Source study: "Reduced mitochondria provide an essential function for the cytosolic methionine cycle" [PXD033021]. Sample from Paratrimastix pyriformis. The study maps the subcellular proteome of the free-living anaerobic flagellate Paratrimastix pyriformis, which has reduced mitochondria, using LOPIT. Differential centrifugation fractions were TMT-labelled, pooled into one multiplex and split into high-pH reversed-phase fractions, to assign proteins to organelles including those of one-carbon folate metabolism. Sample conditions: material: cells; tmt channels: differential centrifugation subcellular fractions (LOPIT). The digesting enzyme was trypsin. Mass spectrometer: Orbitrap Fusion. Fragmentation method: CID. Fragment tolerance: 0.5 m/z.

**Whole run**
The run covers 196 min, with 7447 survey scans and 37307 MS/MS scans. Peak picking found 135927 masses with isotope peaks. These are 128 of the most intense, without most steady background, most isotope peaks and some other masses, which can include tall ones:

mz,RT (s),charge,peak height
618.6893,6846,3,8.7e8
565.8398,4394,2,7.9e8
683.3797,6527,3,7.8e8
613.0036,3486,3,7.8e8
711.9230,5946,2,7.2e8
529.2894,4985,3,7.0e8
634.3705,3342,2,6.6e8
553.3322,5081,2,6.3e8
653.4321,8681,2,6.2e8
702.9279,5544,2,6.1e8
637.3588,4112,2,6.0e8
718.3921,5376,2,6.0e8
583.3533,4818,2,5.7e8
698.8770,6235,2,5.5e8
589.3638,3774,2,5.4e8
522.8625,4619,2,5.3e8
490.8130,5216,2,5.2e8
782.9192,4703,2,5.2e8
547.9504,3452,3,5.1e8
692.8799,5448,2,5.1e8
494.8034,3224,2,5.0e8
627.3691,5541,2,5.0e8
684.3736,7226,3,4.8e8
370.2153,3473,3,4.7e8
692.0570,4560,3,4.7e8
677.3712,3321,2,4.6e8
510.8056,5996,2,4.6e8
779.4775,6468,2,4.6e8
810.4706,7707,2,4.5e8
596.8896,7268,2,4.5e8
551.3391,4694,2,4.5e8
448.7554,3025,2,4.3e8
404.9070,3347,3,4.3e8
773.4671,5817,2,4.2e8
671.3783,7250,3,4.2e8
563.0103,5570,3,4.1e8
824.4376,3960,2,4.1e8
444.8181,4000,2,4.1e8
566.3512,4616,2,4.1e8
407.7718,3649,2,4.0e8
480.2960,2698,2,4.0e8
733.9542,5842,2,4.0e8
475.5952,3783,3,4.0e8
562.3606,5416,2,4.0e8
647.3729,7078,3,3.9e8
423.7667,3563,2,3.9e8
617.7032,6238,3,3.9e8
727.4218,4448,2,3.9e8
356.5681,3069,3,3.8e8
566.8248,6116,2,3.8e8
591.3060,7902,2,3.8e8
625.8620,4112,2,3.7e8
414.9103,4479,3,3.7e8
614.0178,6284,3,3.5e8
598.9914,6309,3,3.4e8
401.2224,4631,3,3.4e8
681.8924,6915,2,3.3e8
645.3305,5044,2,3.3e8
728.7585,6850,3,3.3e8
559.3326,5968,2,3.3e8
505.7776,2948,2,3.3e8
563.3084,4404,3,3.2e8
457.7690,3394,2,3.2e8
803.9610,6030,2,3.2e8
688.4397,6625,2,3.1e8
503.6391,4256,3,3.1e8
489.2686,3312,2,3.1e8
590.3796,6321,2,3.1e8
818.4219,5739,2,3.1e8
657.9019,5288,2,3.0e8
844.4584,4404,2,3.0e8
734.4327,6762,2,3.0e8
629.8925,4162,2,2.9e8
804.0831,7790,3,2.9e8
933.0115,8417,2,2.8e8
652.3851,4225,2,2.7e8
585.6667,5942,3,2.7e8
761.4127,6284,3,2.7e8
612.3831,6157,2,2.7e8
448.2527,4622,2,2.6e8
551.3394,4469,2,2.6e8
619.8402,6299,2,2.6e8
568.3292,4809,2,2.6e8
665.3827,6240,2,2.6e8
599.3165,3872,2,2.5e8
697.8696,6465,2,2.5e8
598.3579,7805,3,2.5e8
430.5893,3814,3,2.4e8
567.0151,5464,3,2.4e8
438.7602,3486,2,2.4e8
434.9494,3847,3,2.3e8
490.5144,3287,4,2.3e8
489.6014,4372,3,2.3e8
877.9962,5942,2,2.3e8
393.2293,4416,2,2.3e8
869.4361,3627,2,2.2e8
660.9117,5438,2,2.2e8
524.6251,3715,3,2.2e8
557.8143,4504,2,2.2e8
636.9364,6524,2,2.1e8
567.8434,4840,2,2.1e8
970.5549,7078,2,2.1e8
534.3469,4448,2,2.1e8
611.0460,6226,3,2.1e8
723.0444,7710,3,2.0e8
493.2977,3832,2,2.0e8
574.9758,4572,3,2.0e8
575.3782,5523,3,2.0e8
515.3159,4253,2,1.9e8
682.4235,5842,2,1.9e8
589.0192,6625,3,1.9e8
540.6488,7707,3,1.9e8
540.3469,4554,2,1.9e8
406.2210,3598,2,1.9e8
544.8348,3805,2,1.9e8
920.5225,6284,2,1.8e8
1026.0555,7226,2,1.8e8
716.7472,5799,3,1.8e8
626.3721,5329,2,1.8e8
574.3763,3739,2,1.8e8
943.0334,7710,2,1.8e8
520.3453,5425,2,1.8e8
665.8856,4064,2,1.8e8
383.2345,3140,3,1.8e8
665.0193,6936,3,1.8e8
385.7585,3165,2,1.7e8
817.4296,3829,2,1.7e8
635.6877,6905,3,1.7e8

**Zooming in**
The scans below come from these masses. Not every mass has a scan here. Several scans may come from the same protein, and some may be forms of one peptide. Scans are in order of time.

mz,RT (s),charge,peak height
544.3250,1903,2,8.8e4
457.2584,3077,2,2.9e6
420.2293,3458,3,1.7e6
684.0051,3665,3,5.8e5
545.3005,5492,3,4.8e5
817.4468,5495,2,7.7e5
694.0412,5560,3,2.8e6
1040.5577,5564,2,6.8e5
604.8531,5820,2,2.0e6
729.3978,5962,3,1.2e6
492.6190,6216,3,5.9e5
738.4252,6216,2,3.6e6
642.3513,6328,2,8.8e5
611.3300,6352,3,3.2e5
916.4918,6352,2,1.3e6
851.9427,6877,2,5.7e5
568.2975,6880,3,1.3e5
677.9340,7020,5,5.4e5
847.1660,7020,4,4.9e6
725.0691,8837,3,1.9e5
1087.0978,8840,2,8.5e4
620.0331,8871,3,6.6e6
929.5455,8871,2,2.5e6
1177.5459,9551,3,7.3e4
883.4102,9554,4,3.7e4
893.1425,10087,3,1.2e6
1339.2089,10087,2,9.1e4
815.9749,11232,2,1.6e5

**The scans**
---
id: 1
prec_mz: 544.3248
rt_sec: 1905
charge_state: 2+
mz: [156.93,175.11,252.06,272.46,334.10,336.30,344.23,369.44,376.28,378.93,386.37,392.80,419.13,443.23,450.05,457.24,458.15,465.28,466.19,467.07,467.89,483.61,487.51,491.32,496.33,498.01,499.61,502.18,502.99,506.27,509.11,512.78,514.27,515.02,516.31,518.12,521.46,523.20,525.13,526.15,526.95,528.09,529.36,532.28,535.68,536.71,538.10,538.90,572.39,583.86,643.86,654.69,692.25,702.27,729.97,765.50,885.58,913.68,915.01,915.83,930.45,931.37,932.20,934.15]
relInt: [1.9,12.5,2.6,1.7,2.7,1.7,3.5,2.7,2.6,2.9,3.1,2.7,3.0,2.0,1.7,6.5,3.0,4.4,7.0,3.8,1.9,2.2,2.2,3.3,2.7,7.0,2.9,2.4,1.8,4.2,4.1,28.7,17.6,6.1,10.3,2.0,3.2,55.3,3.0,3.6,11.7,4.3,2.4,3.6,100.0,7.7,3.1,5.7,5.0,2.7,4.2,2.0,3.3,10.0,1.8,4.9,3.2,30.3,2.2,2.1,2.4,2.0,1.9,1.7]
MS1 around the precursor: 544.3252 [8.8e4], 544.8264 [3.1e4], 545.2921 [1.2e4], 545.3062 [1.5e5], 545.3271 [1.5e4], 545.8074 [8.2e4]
Likeliest peptide: no peptide assigned

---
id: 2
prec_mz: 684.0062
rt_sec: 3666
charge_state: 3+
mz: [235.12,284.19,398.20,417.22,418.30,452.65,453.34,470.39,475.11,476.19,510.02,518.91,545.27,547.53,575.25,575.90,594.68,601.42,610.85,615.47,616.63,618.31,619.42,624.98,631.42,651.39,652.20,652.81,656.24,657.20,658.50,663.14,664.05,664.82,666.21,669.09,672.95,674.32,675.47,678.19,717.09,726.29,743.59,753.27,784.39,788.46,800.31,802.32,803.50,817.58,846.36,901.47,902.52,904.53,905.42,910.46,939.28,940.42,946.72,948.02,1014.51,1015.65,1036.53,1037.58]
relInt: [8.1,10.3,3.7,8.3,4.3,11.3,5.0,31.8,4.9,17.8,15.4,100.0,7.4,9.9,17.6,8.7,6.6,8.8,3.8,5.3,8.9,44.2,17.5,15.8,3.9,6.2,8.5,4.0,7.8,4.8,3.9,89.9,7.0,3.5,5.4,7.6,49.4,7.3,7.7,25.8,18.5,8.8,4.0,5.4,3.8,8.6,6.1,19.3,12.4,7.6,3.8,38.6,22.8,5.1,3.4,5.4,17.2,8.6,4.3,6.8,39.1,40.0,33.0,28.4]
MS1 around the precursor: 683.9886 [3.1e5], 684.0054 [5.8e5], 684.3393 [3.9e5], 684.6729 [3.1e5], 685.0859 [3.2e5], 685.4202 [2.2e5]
Likeliest peptide: (tmt)-MDAAPGELPHEQQGQGR
Chance of being right: 0.99
Source protein: GPI mannosyltransferase I (PAPYR_3436, A0ABQ8UMK2)
Matched peaks:
ion	m/z
y4	417.22
y5	545.27
y7	802.32
y8^2	470.39
y9	1036.53
y9^2	518.91
y10^2	575.25
y13^2	717.09
b2	476.19
b4	618.31
b7	901.47
b8	1014.51
b10^2	624.98
b12^2	753.27
b13^2	817.58
y7-H2O	784.39
b9-H2O^2	547.53
prec-H2O^3	678.19
b4+i	619.42
y7+i	803.50
b7+i	902.52

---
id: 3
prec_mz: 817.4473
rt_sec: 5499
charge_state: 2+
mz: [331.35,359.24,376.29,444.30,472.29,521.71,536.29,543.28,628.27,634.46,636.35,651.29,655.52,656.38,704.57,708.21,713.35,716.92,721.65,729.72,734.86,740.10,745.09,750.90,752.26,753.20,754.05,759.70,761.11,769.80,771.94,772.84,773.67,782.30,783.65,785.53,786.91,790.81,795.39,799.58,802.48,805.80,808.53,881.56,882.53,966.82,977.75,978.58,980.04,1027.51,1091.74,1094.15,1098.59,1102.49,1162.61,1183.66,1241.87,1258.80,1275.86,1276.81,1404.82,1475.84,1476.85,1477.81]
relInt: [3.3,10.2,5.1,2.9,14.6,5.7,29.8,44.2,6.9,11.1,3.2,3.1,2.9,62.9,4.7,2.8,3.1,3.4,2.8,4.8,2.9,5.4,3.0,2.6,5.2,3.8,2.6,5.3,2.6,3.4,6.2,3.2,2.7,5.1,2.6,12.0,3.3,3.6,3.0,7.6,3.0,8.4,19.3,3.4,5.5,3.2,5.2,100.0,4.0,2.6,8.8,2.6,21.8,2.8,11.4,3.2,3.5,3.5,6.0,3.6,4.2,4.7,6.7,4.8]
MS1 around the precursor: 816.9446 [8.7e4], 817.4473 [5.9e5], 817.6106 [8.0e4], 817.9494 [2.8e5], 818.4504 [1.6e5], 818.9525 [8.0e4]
Likeliest peptide: (tmt)-EIAIPETDC(cam)K(tmt)
Chance of being right: 0.99
Source protein: IFT27 (PAPYR_485, A0ABQ8UVR8)
Matched peaks:
ion	m/z
y1	376.29
y2	536.29
y3	651.29
y4	752.26
y5	881.56
y6	978.58
y7	1091.74
y8	1162.61
b1	359.24
b2	472.29
b3	543.28
b4	656.38
b6	882.53
b8	1098.59
y3-NH3	634.46
a1	331.35
a2	444.30
prec-H2O^2	808.53

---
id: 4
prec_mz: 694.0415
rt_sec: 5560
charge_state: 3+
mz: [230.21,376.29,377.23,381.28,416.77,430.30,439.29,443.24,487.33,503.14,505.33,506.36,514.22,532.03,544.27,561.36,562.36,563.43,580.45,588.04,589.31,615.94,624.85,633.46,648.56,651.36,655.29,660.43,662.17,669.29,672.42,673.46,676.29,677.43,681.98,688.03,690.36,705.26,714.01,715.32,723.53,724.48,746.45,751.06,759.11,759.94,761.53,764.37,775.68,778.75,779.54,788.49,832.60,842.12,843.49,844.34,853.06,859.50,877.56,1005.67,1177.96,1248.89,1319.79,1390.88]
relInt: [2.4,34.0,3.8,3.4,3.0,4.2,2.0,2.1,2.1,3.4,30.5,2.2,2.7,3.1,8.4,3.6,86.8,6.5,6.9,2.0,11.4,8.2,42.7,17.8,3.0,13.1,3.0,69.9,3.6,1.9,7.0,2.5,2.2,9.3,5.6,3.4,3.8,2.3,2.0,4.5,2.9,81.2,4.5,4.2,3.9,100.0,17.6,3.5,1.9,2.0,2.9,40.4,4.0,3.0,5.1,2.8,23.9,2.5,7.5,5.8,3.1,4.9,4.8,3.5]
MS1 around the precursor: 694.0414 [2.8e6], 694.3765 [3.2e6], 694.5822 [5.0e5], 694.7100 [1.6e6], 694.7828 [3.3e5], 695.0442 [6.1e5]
Likeliest peptide: (tmt)-LGNYSLQGDAAAGAGEK(tmt)
Chance of being right: 0.99
Source protein: UNC93-like protein MFSD11 (PAPYR_659, A0ABQ8UU54)
Matched peaks:
ion	m/z
y1	376.29
y2	505.33
y3	562.36
y4	633.46
y5	690.36
y6	761.53
y6^2	381.28
y7	832.60
y7^2	416.77
b4	677.43
b5	764.37
b6	877.56
b7	1005.67
b8^2	532.03
b9^2	589.31
b10^2	624.85
b11	1319.79
b11^2	660.43
b12	1390.88
b13^2	724.48
b14^2	759.94
b15^2	788.49
b16^2	853.06
y2-H2O	487.33
y3-H2O	544.27
y5-H2O	672.42
b5-H2O	746.45
b6-H2O	859.50
b9-H2O^2	580.45
b10-H2O^2	615.94
b11-H2O^2	651.36
b14-H2O^2	751.06
b15-H2O^2	779.54
y1+i	377.23
y2+i	506.36
y3+i	563.43

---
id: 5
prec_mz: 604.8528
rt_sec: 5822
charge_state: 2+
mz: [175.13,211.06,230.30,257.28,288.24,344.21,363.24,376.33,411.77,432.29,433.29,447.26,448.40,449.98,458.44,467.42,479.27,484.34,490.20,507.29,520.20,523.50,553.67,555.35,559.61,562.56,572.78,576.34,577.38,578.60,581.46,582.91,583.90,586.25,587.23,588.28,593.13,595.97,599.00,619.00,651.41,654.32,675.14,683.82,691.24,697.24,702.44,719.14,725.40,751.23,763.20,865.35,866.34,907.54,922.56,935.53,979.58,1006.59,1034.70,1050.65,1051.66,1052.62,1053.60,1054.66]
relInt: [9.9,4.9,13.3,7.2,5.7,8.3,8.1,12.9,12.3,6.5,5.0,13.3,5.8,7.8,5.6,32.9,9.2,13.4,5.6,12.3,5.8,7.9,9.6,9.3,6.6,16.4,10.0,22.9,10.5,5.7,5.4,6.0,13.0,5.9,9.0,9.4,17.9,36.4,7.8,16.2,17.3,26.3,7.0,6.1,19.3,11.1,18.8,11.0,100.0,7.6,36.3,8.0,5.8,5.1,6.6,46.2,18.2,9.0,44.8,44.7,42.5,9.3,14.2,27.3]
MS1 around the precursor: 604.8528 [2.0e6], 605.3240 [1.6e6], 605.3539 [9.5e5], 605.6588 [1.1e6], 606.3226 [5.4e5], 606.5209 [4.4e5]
Likeliest peptide: (tmt)-GGYFAPLVR
Chance of being right: 0.99
Source protein: UNC93-like protein MFSD11 (PAPYR_659, A0ABQ8UU54)
Matched peaks:
ion	m/z
y1	175.13
y4	484.34
y5	555.35
y6	702.44
y8	922.56
b2	344.21
b3	507.29
b4	654.32
b5	725.40
b7	935.53
b8	1034.70
y2-NH3	257.28
a3	479.27
a7	907.54
a8	1006.59
prec-H2O^2	595.97

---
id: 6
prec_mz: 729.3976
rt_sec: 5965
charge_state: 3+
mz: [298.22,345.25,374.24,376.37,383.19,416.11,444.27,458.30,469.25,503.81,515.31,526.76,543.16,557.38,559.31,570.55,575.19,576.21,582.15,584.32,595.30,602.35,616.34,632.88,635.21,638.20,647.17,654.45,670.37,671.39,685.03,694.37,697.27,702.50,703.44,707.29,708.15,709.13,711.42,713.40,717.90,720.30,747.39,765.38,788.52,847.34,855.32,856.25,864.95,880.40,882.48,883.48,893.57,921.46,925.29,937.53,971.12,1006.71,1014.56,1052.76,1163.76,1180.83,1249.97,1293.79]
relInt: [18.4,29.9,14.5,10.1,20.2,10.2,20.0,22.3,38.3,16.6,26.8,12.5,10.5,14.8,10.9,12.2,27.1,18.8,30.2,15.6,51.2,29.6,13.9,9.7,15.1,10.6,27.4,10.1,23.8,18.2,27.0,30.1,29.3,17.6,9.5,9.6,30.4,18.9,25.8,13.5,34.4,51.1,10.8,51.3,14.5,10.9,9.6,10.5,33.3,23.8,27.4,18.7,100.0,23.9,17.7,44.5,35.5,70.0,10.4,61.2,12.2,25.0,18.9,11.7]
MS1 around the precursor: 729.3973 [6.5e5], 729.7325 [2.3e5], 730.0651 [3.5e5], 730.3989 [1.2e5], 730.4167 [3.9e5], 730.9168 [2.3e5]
Likeliest peptide: (tmt)-TLASYQLQDGDAVHLVAR
Chance of being right: 0.99
Source protein: Ubiquitin family (PAPYR_10770, A0ABQ8U838)
Matched peaks:
ion	m/z
y3	345.25
y4	458.30
y5	595.30
y5^2	298.22
y6	694.37
y8	880.40
y9	937.53
y9^2	469.25
y10	1052.76
y10^2	526.76
y12	1293.79
b2	444.27
b3	515.31
b4	602.35
b6	893.57
b14^2	864.95
b15^2	921.46
b16^2	971.12
b4-H2O	584.32
b9-H2O^2	616.34
y7^2 or b5^2	383.19
b11-H2O^2 or y13-H2O^2	702.50
y13^2 or b11^2	711.42
y7 or b5	765.38
b17^2 or b7	1006.71

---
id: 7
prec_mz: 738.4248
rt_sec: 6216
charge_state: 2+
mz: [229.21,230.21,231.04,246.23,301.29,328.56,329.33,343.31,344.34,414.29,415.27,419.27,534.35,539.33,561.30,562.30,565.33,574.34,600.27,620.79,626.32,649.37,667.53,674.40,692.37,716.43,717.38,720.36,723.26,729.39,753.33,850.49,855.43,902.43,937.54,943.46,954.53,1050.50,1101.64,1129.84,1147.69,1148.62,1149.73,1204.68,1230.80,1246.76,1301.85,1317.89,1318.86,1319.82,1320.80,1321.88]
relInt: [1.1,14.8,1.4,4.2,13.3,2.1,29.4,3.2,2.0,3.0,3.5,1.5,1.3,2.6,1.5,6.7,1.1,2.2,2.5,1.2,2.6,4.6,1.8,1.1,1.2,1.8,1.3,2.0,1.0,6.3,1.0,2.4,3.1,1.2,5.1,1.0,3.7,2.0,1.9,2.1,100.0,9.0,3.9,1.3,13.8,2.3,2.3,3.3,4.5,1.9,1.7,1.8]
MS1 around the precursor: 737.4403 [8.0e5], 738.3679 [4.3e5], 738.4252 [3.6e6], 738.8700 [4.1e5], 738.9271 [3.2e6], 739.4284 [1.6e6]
Likeliest peptide: (tmt)-VPISGTAVFEAR
Chance of being right: 0.99
Source protein: EF-hand domain-containing protein (PAPYR_10210, A0ABQ8UAP7)
Matched peaks:
ion	m/z
y2	246.23
y8	850.49
y9	937.54
y10	1050.50
y11	1147.69
y11^2	574.34
b1	329.33
b3	539.33
b4	626.32
b7	855.43
b8	954.53
b10	1230.80
b11	1301.85
a1	301.29
prec-H2O^2	729.39
y11+i	1148.62

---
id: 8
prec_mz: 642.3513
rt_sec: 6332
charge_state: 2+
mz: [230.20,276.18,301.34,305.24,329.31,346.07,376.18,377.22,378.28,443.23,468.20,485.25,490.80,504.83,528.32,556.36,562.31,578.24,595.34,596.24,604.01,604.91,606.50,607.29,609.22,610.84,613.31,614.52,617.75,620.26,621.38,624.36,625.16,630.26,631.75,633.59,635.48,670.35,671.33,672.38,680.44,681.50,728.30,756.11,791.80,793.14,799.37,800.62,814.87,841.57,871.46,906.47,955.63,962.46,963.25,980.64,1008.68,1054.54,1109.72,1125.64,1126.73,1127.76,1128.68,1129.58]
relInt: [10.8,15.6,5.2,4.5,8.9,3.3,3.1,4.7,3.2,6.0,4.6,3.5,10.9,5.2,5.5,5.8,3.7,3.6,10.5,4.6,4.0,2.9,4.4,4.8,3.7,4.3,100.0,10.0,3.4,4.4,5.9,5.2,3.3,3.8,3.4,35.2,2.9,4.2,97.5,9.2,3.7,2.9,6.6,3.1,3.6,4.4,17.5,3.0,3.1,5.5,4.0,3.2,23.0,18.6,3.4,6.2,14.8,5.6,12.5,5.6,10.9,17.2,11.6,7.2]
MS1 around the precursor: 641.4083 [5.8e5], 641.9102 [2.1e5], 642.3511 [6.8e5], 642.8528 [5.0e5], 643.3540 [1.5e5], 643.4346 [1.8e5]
Likeliest peptide: (tmt)-VNIDQYFR
Chance of being right: 0.99
Source protein: HAD family hydrolase (PAPYR_6671, A0ABQ8UKC8)
Matched peaks:
ion	m/z
y3	485.25
y4	613.31
y5	728.30
y7	955.63
b1	329.31
b2	443.23
b3	556.36
b4	671.33
b5	799.37
b6	962.46
b7	1109.72
y3-NH3	468.20
a1	301.34
a3	528.32
prec-H2O^2	633.59
b4+i	672.38

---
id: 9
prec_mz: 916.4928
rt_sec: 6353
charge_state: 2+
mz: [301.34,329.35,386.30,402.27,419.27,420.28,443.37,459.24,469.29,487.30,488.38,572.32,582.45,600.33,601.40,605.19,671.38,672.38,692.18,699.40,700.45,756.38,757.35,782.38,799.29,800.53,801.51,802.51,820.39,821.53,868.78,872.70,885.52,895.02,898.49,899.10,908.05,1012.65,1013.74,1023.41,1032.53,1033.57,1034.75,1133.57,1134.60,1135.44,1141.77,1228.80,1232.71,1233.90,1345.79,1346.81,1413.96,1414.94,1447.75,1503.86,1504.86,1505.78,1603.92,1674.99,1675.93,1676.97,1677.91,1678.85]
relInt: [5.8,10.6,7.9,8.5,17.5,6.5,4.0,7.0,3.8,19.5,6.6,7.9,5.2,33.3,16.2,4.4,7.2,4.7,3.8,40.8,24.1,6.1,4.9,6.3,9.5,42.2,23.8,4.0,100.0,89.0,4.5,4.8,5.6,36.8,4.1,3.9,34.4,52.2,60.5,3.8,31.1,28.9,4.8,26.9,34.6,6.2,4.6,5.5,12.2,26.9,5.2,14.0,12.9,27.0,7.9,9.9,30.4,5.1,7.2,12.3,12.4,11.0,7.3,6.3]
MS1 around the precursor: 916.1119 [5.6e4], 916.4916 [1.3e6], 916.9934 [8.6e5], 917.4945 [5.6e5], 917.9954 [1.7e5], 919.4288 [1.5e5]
Likeliest peptide: (tmt)-VGTLVTPDGASGEPFR
Chance of being right: 0.99
Source protein: GPI mannosyltransferase I (PAPYR_3436, A0ABQ8UMK2)
Matched peaks:
ion	m/z
y3	419.27
y5	605.19
y8	820.39
y10	1032.53
y11	1133.57
y12	1232.71
y13	1345.79
y15	1503.86
b1	329.35
b2	386.30
b3	487.30
b4	600.33
b5	699.40
b6	800.53
b8	1012.65
b13	1413.96
y3-NH3	402.27
b3-H2O	469.29
b4-H2O	582.45
b6-H2O	782.38
a1	301.34
a4	572.32
a5	671.38
y3+i	420.28
b3+i	488.38
b4+i	601.40
b5+i	700.45
b6+i	801.51

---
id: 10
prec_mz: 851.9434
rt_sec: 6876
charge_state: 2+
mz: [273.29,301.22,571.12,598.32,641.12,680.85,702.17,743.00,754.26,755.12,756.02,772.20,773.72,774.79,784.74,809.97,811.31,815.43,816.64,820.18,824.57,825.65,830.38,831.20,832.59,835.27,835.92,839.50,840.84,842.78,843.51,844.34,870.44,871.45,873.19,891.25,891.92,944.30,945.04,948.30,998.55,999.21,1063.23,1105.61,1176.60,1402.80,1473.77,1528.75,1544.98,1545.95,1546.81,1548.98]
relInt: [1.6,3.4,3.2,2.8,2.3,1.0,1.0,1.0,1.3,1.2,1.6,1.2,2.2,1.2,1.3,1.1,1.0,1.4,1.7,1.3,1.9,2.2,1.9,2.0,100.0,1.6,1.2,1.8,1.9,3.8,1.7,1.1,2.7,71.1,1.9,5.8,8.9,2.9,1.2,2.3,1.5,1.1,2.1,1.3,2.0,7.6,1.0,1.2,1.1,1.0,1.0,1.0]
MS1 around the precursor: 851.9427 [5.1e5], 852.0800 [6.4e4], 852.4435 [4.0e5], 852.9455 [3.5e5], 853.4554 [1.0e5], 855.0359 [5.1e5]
Likeliest peptide: (tmt)-APAESADPGFGWLR
Chance of being right: 0.90
Source protein: GPI mannosyltransferase I (PAPYR_3436, A0ABQ8UMK2)
Matched peaks:
ion	m/z
y7	832.59
y13	1402.80
b1	301.22
b4	598.32
b7	871.45
b13	1528.75

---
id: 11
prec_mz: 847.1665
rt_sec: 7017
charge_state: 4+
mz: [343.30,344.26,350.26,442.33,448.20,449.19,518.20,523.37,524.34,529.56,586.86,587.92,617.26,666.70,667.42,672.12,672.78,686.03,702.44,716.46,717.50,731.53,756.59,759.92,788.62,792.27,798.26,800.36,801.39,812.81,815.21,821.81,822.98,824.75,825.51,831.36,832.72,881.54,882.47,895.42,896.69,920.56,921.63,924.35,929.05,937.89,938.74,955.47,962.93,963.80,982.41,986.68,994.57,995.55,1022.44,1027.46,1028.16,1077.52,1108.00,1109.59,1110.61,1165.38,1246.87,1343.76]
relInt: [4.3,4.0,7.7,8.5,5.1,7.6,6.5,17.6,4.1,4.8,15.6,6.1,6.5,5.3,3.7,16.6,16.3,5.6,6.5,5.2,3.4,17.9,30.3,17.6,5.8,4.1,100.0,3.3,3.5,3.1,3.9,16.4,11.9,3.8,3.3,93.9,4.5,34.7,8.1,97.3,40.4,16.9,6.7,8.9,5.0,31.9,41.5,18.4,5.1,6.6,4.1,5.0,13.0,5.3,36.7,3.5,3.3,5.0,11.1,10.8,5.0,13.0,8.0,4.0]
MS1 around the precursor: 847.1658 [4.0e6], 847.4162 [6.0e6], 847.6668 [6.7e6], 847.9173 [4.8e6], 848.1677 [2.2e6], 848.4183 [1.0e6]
Likeliest peptide: (tmt)-IVPYFAHDC(cam)EGGDALPAPHDVPC(cam)DFK(tmt)
Chance of being right: 0.99
Source protein: Tyrosine-protein kinase ephrin type A/B receptor-like domain-containing protein (PAPYR_9909, A0ABQ8UAX9)
Matched peaks:
ion	m/z
y2	523.37
y5	895.42
y5^2	448.20
y6	994.57
y7	1109.59
y9	1343.76
y11^2	756.59
y16^2	962.93
y17^2	1027.46
y18^2	1108.00
y19^2	1165.38
b1	343.30
b2	442.33
b4	702.44
b6	920.56
b8^2	586.86
b10^2	731.53
b14^2	881.54
b15^2	937.89
b16^2	986.68
b17^2	1022.44
b21^3	831.36
b24^3	955.47
b15-H2O^2	929.05
b11^2 or b19^3	759.92
y4 or b20^3	798.26
y2+i	524.34
b6+i	921.63
y6+i	995.55
y7+i	1110.61

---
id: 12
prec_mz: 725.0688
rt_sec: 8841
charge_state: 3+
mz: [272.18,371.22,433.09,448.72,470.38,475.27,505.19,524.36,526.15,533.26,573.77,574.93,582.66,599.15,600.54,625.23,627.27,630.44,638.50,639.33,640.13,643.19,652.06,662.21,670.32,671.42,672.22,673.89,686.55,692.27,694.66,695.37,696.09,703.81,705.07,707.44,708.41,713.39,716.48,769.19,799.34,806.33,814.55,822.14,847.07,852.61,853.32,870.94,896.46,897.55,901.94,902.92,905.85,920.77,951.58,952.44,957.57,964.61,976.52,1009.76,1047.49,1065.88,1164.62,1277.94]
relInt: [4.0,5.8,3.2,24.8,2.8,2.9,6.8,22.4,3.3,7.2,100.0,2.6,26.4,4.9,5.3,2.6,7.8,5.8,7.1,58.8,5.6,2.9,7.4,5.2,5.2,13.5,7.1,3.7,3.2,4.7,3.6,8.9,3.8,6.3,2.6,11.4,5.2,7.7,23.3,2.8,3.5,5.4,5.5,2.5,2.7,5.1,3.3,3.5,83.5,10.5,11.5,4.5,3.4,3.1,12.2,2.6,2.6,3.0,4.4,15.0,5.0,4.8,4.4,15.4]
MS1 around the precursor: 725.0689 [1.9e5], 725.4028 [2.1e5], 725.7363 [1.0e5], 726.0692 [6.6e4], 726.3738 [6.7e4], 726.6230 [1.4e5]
Likeliest peptide: (tmt)-LQTNMFTVIPEADIVPR
Chance of being right: 0.99
Source protein: Transmembrane protein (PAPYR_2025, A0ABQ8UQL7)
Matched peaks:
ion	m/z
y2	272.18
y3	371.22
y8	896.46
y8^2	448.72
y9	1009.76
b4	686.55
b6	964.61
b8	1164.62
b8^2	582.66
b9	1277.94
b9^2	639.33
b14^2	901.94
b15^2	951.58
b8-H2O^2	573.77
y8+i	897.55

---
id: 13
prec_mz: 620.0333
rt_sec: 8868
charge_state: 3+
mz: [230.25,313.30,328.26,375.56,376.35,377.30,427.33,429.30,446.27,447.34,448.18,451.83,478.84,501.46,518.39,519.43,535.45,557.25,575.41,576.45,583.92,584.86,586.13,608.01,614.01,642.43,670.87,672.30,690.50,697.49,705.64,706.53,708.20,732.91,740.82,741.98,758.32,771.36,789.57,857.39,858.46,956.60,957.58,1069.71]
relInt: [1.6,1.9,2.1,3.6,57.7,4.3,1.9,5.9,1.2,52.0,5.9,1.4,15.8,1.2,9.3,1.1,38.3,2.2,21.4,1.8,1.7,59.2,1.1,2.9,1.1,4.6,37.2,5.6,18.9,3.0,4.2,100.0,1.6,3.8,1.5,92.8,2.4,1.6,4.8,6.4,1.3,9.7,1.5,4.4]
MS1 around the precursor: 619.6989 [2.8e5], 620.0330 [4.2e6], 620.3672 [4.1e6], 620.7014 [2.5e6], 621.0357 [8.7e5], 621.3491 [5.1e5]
Likeliest peptide: (tmt)-GWDGLVVLVDGAAK(tmt)
Chance of being right: 0.99
Source protein: Tyrosine-protein kinase ephrin type A/B receptor-like domain-containing protein (PAPYR_9909, A0ABQ8UAX9)
Matched peaks:
ion	m/z
y1	376.35
y2	447.34
y3	518.39
y4	575.41
y5	690.50
y6	789.57
b5	758.32
b6	857.39
b7	956.60
b7^2	478.84
b8	1069.71
b8^2	535.45
b9^2	584.86
b10^2	642.43
b11^2	670.87
b12^2	706.53
b13^2	741.98
b12-H2O^2	697.49
b13-H2O^2	732.91
y1+i	377.30
y2+i	448.18
y3+i	519.43
y4+i	576.45
b6+i	858.46
b7+i	957.58

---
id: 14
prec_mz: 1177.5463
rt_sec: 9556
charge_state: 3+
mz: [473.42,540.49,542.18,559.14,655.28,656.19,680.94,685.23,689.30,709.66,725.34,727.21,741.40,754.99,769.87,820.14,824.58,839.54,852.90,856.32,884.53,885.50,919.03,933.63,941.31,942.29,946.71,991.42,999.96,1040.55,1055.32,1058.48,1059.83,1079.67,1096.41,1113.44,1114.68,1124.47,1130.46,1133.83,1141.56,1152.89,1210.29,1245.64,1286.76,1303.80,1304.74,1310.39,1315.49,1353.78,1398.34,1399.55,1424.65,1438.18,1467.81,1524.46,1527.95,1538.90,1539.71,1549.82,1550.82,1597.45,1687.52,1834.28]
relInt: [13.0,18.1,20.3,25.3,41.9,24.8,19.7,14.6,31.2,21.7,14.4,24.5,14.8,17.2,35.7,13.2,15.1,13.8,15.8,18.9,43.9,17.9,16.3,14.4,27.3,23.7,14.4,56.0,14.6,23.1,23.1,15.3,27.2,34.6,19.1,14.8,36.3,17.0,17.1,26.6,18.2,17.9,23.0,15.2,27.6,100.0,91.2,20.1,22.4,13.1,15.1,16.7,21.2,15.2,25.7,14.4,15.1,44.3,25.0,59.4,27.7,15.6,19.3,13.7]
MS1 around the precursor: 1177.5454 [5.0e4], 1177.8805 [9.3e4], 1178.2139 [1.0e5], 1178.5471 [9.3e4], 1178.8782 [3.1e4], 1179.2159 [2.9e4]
Likeliest peptide: (tmt)-AQNLEFFETSAATGADVDMPFNSMANGFYR
Chance of being right: 0.90
Source protein: IFT27 (PAPYR_485, A0ABQ8UVR8)
Matched peaks:
ion	m/z
y4	542.18
y6	727.21
y8^2	473.42
y11	1303.80
y13	1549.82
y17^2	946.71
b7	1079.67
b11	1467.81
b12	1538.90
b15^2	884.53
b17^2	991.42
b19^2	1114.68
b28^2	1597.45
y26^2 or b25^2	1438.18
y11+i	1304.74
b12+i	1539.71
y13+i	1550.82

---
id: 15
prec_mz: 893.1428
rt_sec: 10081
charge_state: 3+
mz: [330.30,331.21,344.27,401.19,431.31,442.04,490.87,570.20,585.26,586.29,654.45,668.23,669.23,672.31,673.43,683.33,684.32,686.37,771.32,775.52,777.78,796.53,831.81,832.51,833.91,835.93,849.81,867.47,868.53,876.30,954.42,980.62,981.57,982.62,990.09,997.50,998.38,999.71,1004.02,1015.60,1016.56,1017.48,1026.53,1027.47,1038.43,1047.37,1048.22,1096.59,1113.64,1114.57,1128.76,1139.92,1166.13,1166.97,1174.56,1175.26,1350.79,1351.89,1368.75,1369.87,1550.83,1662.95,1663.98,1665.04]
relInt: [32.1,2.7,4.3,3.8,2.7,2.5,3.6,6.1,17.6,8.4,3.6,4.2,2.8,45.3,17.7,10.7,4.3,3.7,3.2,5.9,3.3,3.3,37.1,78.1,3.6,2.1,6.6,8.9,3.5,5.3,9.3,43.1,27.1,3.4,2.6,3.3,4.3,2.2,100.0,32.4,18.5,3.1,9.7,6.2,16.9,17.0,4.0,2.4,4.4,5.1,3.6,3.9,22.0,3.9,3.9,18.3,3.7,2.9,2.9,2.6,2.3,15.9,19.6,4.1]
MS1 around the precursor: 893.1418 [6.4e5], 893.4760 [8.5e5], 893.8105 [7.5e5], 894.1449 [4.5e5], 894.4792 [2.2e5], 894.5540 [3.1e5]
Likeliest peptide: (tmt)-FQYQALPSQEQLPFVSPSAPTL
Chance of being right: 0.99
Source protein: Uncharacterized protein (PAPYR_7429, A0ABQ8UD02)
Matched peaks:
ion	m/z
y3	330.30
y4	401.19
y6	585.26
y7	672.31
y8	771.32
y10	1015.60
y11	1128.76
b4	796.53
b5	867.47
b6	980.62
b11^2	775.52
b12	1662.95
b12^2	831.81
b14^2	954.42
b15^2	1004.02
b16^2	1047.37
b19^2	1174.56
y7-H2O	654.45
y10-H2O	997.50
y13-NH3	1368.75
y6+i	586.29
y7+i	673.43
b5+i	868.53
b6+i	981.57
y10+i	1016.56
y13-NH3+i	1369.87
b12+i	1663.98

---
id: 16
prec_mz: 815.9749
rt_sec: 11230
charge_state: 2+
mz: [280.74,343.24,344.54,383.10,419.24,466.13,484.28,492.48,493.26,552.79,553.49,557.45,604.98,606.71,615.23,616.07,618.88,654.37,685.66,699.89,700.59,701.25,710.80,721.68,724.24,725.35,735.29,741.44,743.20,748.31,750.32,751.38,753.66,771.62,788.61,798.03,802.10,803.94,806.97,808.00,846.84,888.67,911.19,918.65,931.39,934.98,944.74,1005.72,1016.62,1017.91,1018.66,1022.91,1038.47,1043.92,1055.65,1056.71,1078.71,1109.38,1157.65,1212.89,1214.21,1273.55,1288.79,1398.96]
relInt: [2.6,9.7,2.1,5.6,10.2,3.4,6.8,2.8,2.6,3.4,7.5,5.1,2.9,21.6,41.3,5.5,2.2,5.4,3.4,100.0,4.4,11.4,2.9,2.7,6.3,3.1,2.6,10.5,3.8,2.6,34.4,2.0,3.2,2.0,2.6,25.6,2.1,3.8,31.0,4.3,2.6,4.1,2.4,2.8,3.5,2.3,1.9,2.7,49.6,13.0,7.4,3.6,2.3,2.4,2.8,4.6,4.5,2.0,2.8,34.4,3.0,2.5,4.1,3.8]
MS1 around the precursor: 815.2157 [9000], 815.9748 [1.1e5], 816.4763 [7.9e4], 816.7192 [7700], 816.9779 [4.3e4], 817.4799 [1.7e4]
Likeliest peptide: (tmt)-LPLTSFQPVWTL
Chance of being right: 0.99
Source protein: Tyrosine-protein kinase ephrin type A/B receptor-like domain-containing protein (PAPYR_9909, A0ABQ8UAX9)
Matched peaks:
ion	m/z
y3	419.24
y5	615.23
y9	1078.71
y11	1288.79
b1	343.24
b3	553.49
b4	654.37
b5	741.44
b6	888.67
b7	1016.62
b9	1212.89
b10	1398.96
prec-H2O^2	806.97
y5+i	616.07

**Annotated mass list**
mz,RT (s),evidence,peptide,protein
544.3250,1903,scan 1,no label,-
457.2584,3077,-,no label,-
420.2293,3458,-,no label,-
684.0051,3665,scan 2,(tmt)-MDAAPGELPHEQQGQGR,GPI mannosyltransferase I (A0ABQ8UMK2)
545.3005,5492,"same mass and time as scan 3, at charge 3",(tmt)-EIAIPETDC(cam)K(tmt),IFT27 (A0ABQ8UVR8)
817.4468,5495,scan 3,(tmt)-EIAIPETDC(cam)K(tmt),IFT27 (A0ABQ8UVR8)
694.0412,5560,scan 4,(tmt)-LGNYSLQGDAAAGAGEK(tmt),UNC93-like protein MFSD11 (A0ABQ8UU54)
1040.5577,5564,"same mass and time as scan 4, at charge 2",(tmt)-LGNYSLQGDAAAGAGEK(tmt),UNC93-like protein MFSD11 (A0ABQ8UU54)
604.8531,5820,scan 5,(tmt)-GGYFAPLVR,UNC93-like protein MFSD11 (A0ABQ8UU54)
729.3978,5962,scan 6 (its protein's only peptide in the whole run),(tmt)-TLASYQLQDGDAVHLVAR,Ubiquitin family (A0ABQ8U838) (rests on one peptide)
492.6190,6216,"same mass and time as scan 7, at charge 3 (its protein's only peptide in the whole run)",(tmt)-VPISGTAVFEAR,EF-hand domain-containing protein (A0ABQ8UAP7) (rests on one peptide)
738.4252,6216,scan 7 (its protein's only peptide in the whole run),(tmt)-VPISGTAVFEAR,EF-hand domain-containing protein (A0ABQ8UAP7) (rests on one peptide)
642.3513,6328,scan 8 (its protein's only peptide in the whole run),(tmt)-VNIDQYFR,HAD family hydrolase (A0ABQ8UKC8) (rests on one peptide)
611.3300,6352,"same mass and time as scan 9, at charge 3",(tmt)-VGTLVTPDGASGEPFR,GPI mannosyltransferase I (A0ABQ8UMK2)
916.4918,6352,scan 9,(tmt)-VGTLVTPDGASGEPFR,GPI mannosyltransferase I (A0ABQ8UMK2)
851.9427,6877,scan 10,(tmt)-APAESADPGFGWLR,GPI mannosyltransferase I (A0ABQ8UMK2)
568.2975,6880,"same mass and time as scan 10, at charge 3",(tmt)-APAESADPGFGWLR,GPI mannosyltransferase I (A0ABQ8UMK2)
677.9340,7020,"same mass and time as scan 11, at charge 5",(tmt)-IVPYFAHDC(cam)EGGDALPAPHDVPC(cam)DFK(tmt),Tyrosine-protein kinase ephrin type A/B receptor-like domain-containing protein (A0ABQ8UAX9)
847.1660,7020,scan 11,(tmt)-IVPYFAHDC(cam)EGGDALPAPHDVPC(cam)DFK(tmt),Tyrosine-protein kinase ephrin type A/B receptor-like domain-containing protein (A0ABQ8UAX9)
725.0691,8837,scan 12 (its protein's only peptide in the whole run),(tmt)-LQTNMFTVIPEADIVPR,Transmembrane protein (A0ABQ8UQL7) (rests on one peptide)
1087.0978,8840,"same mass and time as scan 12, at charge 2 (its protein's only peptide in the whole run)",(tmt)-LQTNMFTVIPEADIVPR,Transmembrane protein (A0ABQ8UQL7) (rests on one peptide)
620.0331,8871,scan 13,(tmt)-GWDGLVVLVDGAAK(tmt),Tyrosine-protein kinase ephrin type A/B receptor-like domain-containing protein (A0ABQ8UAX9)
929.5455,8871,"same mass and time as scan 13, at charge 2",(tmt)-GWDGLVVLVDGAAK(tmt),Tyrosine-protein kinase ephrin type A/B receptor-like domain-containing protein (A0ABQ8UAX9)
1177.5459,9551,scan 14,(tmt)-AQNLEFFETSAATGADVDMPFNSMANGFYR,IFT27 (A0ABQ8UVR8)
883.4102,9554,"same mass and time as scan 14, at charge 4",(tmt)-AQNLEFFETSAATGADVDMPFNSMANGFYR,IFT27 (A0ABQ8UVR8)
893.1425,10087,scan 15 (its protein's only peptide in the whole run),(tmt)-FQYQALPSQEQLPFVSPSAPTL,Uncharacterized protein (A0ABQ8UD02) (rests on one peptide)
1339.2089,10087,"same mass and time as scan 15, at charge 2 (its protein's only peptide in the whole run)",(tmt)-FQYQALPSQEQLPFVSPSAPTL,Uncharacterized protein (A0ABQ8UD02) (rests on one peptide)
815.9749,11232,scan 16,(tmt)-LPLTSFQPVWTL,Tyrosine-protein kinase ephrin type A/B receptor-like domain-containing protein (A0ABQ8UAX9)

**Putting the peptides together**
- Scans 2, 9 and 10: 3 peptides of GPI mannosyltransferase I (PAPYR_3436, A0ABQ8UMK2). These scans cover residues 91-104, 203-218 and 432-448 of its 1725 residues.
- Scans 3 and 14: 2 peptides of IFT27 (PAPYR_485, A0ABQ8UVR8). These scans cover residues 172-181 and 268-297 of its 355 residues.
- Scans 4 and 5: 2 peptides of UNC93-like protein MFSD11 (PAPYR_659, A0ABQ8UU54). These scans cover residues 118-134 and 220-228 of its 456 residues.
- Scans 11, 13 and 16: 3 peptides of Tyrosine-protein kinase ephrin type A/B receptor-like domain-containing protein (PAPYR_9909, A0ABQ8UAX9). These scans cover residues 130-155 and 260-285 of its 530 residues.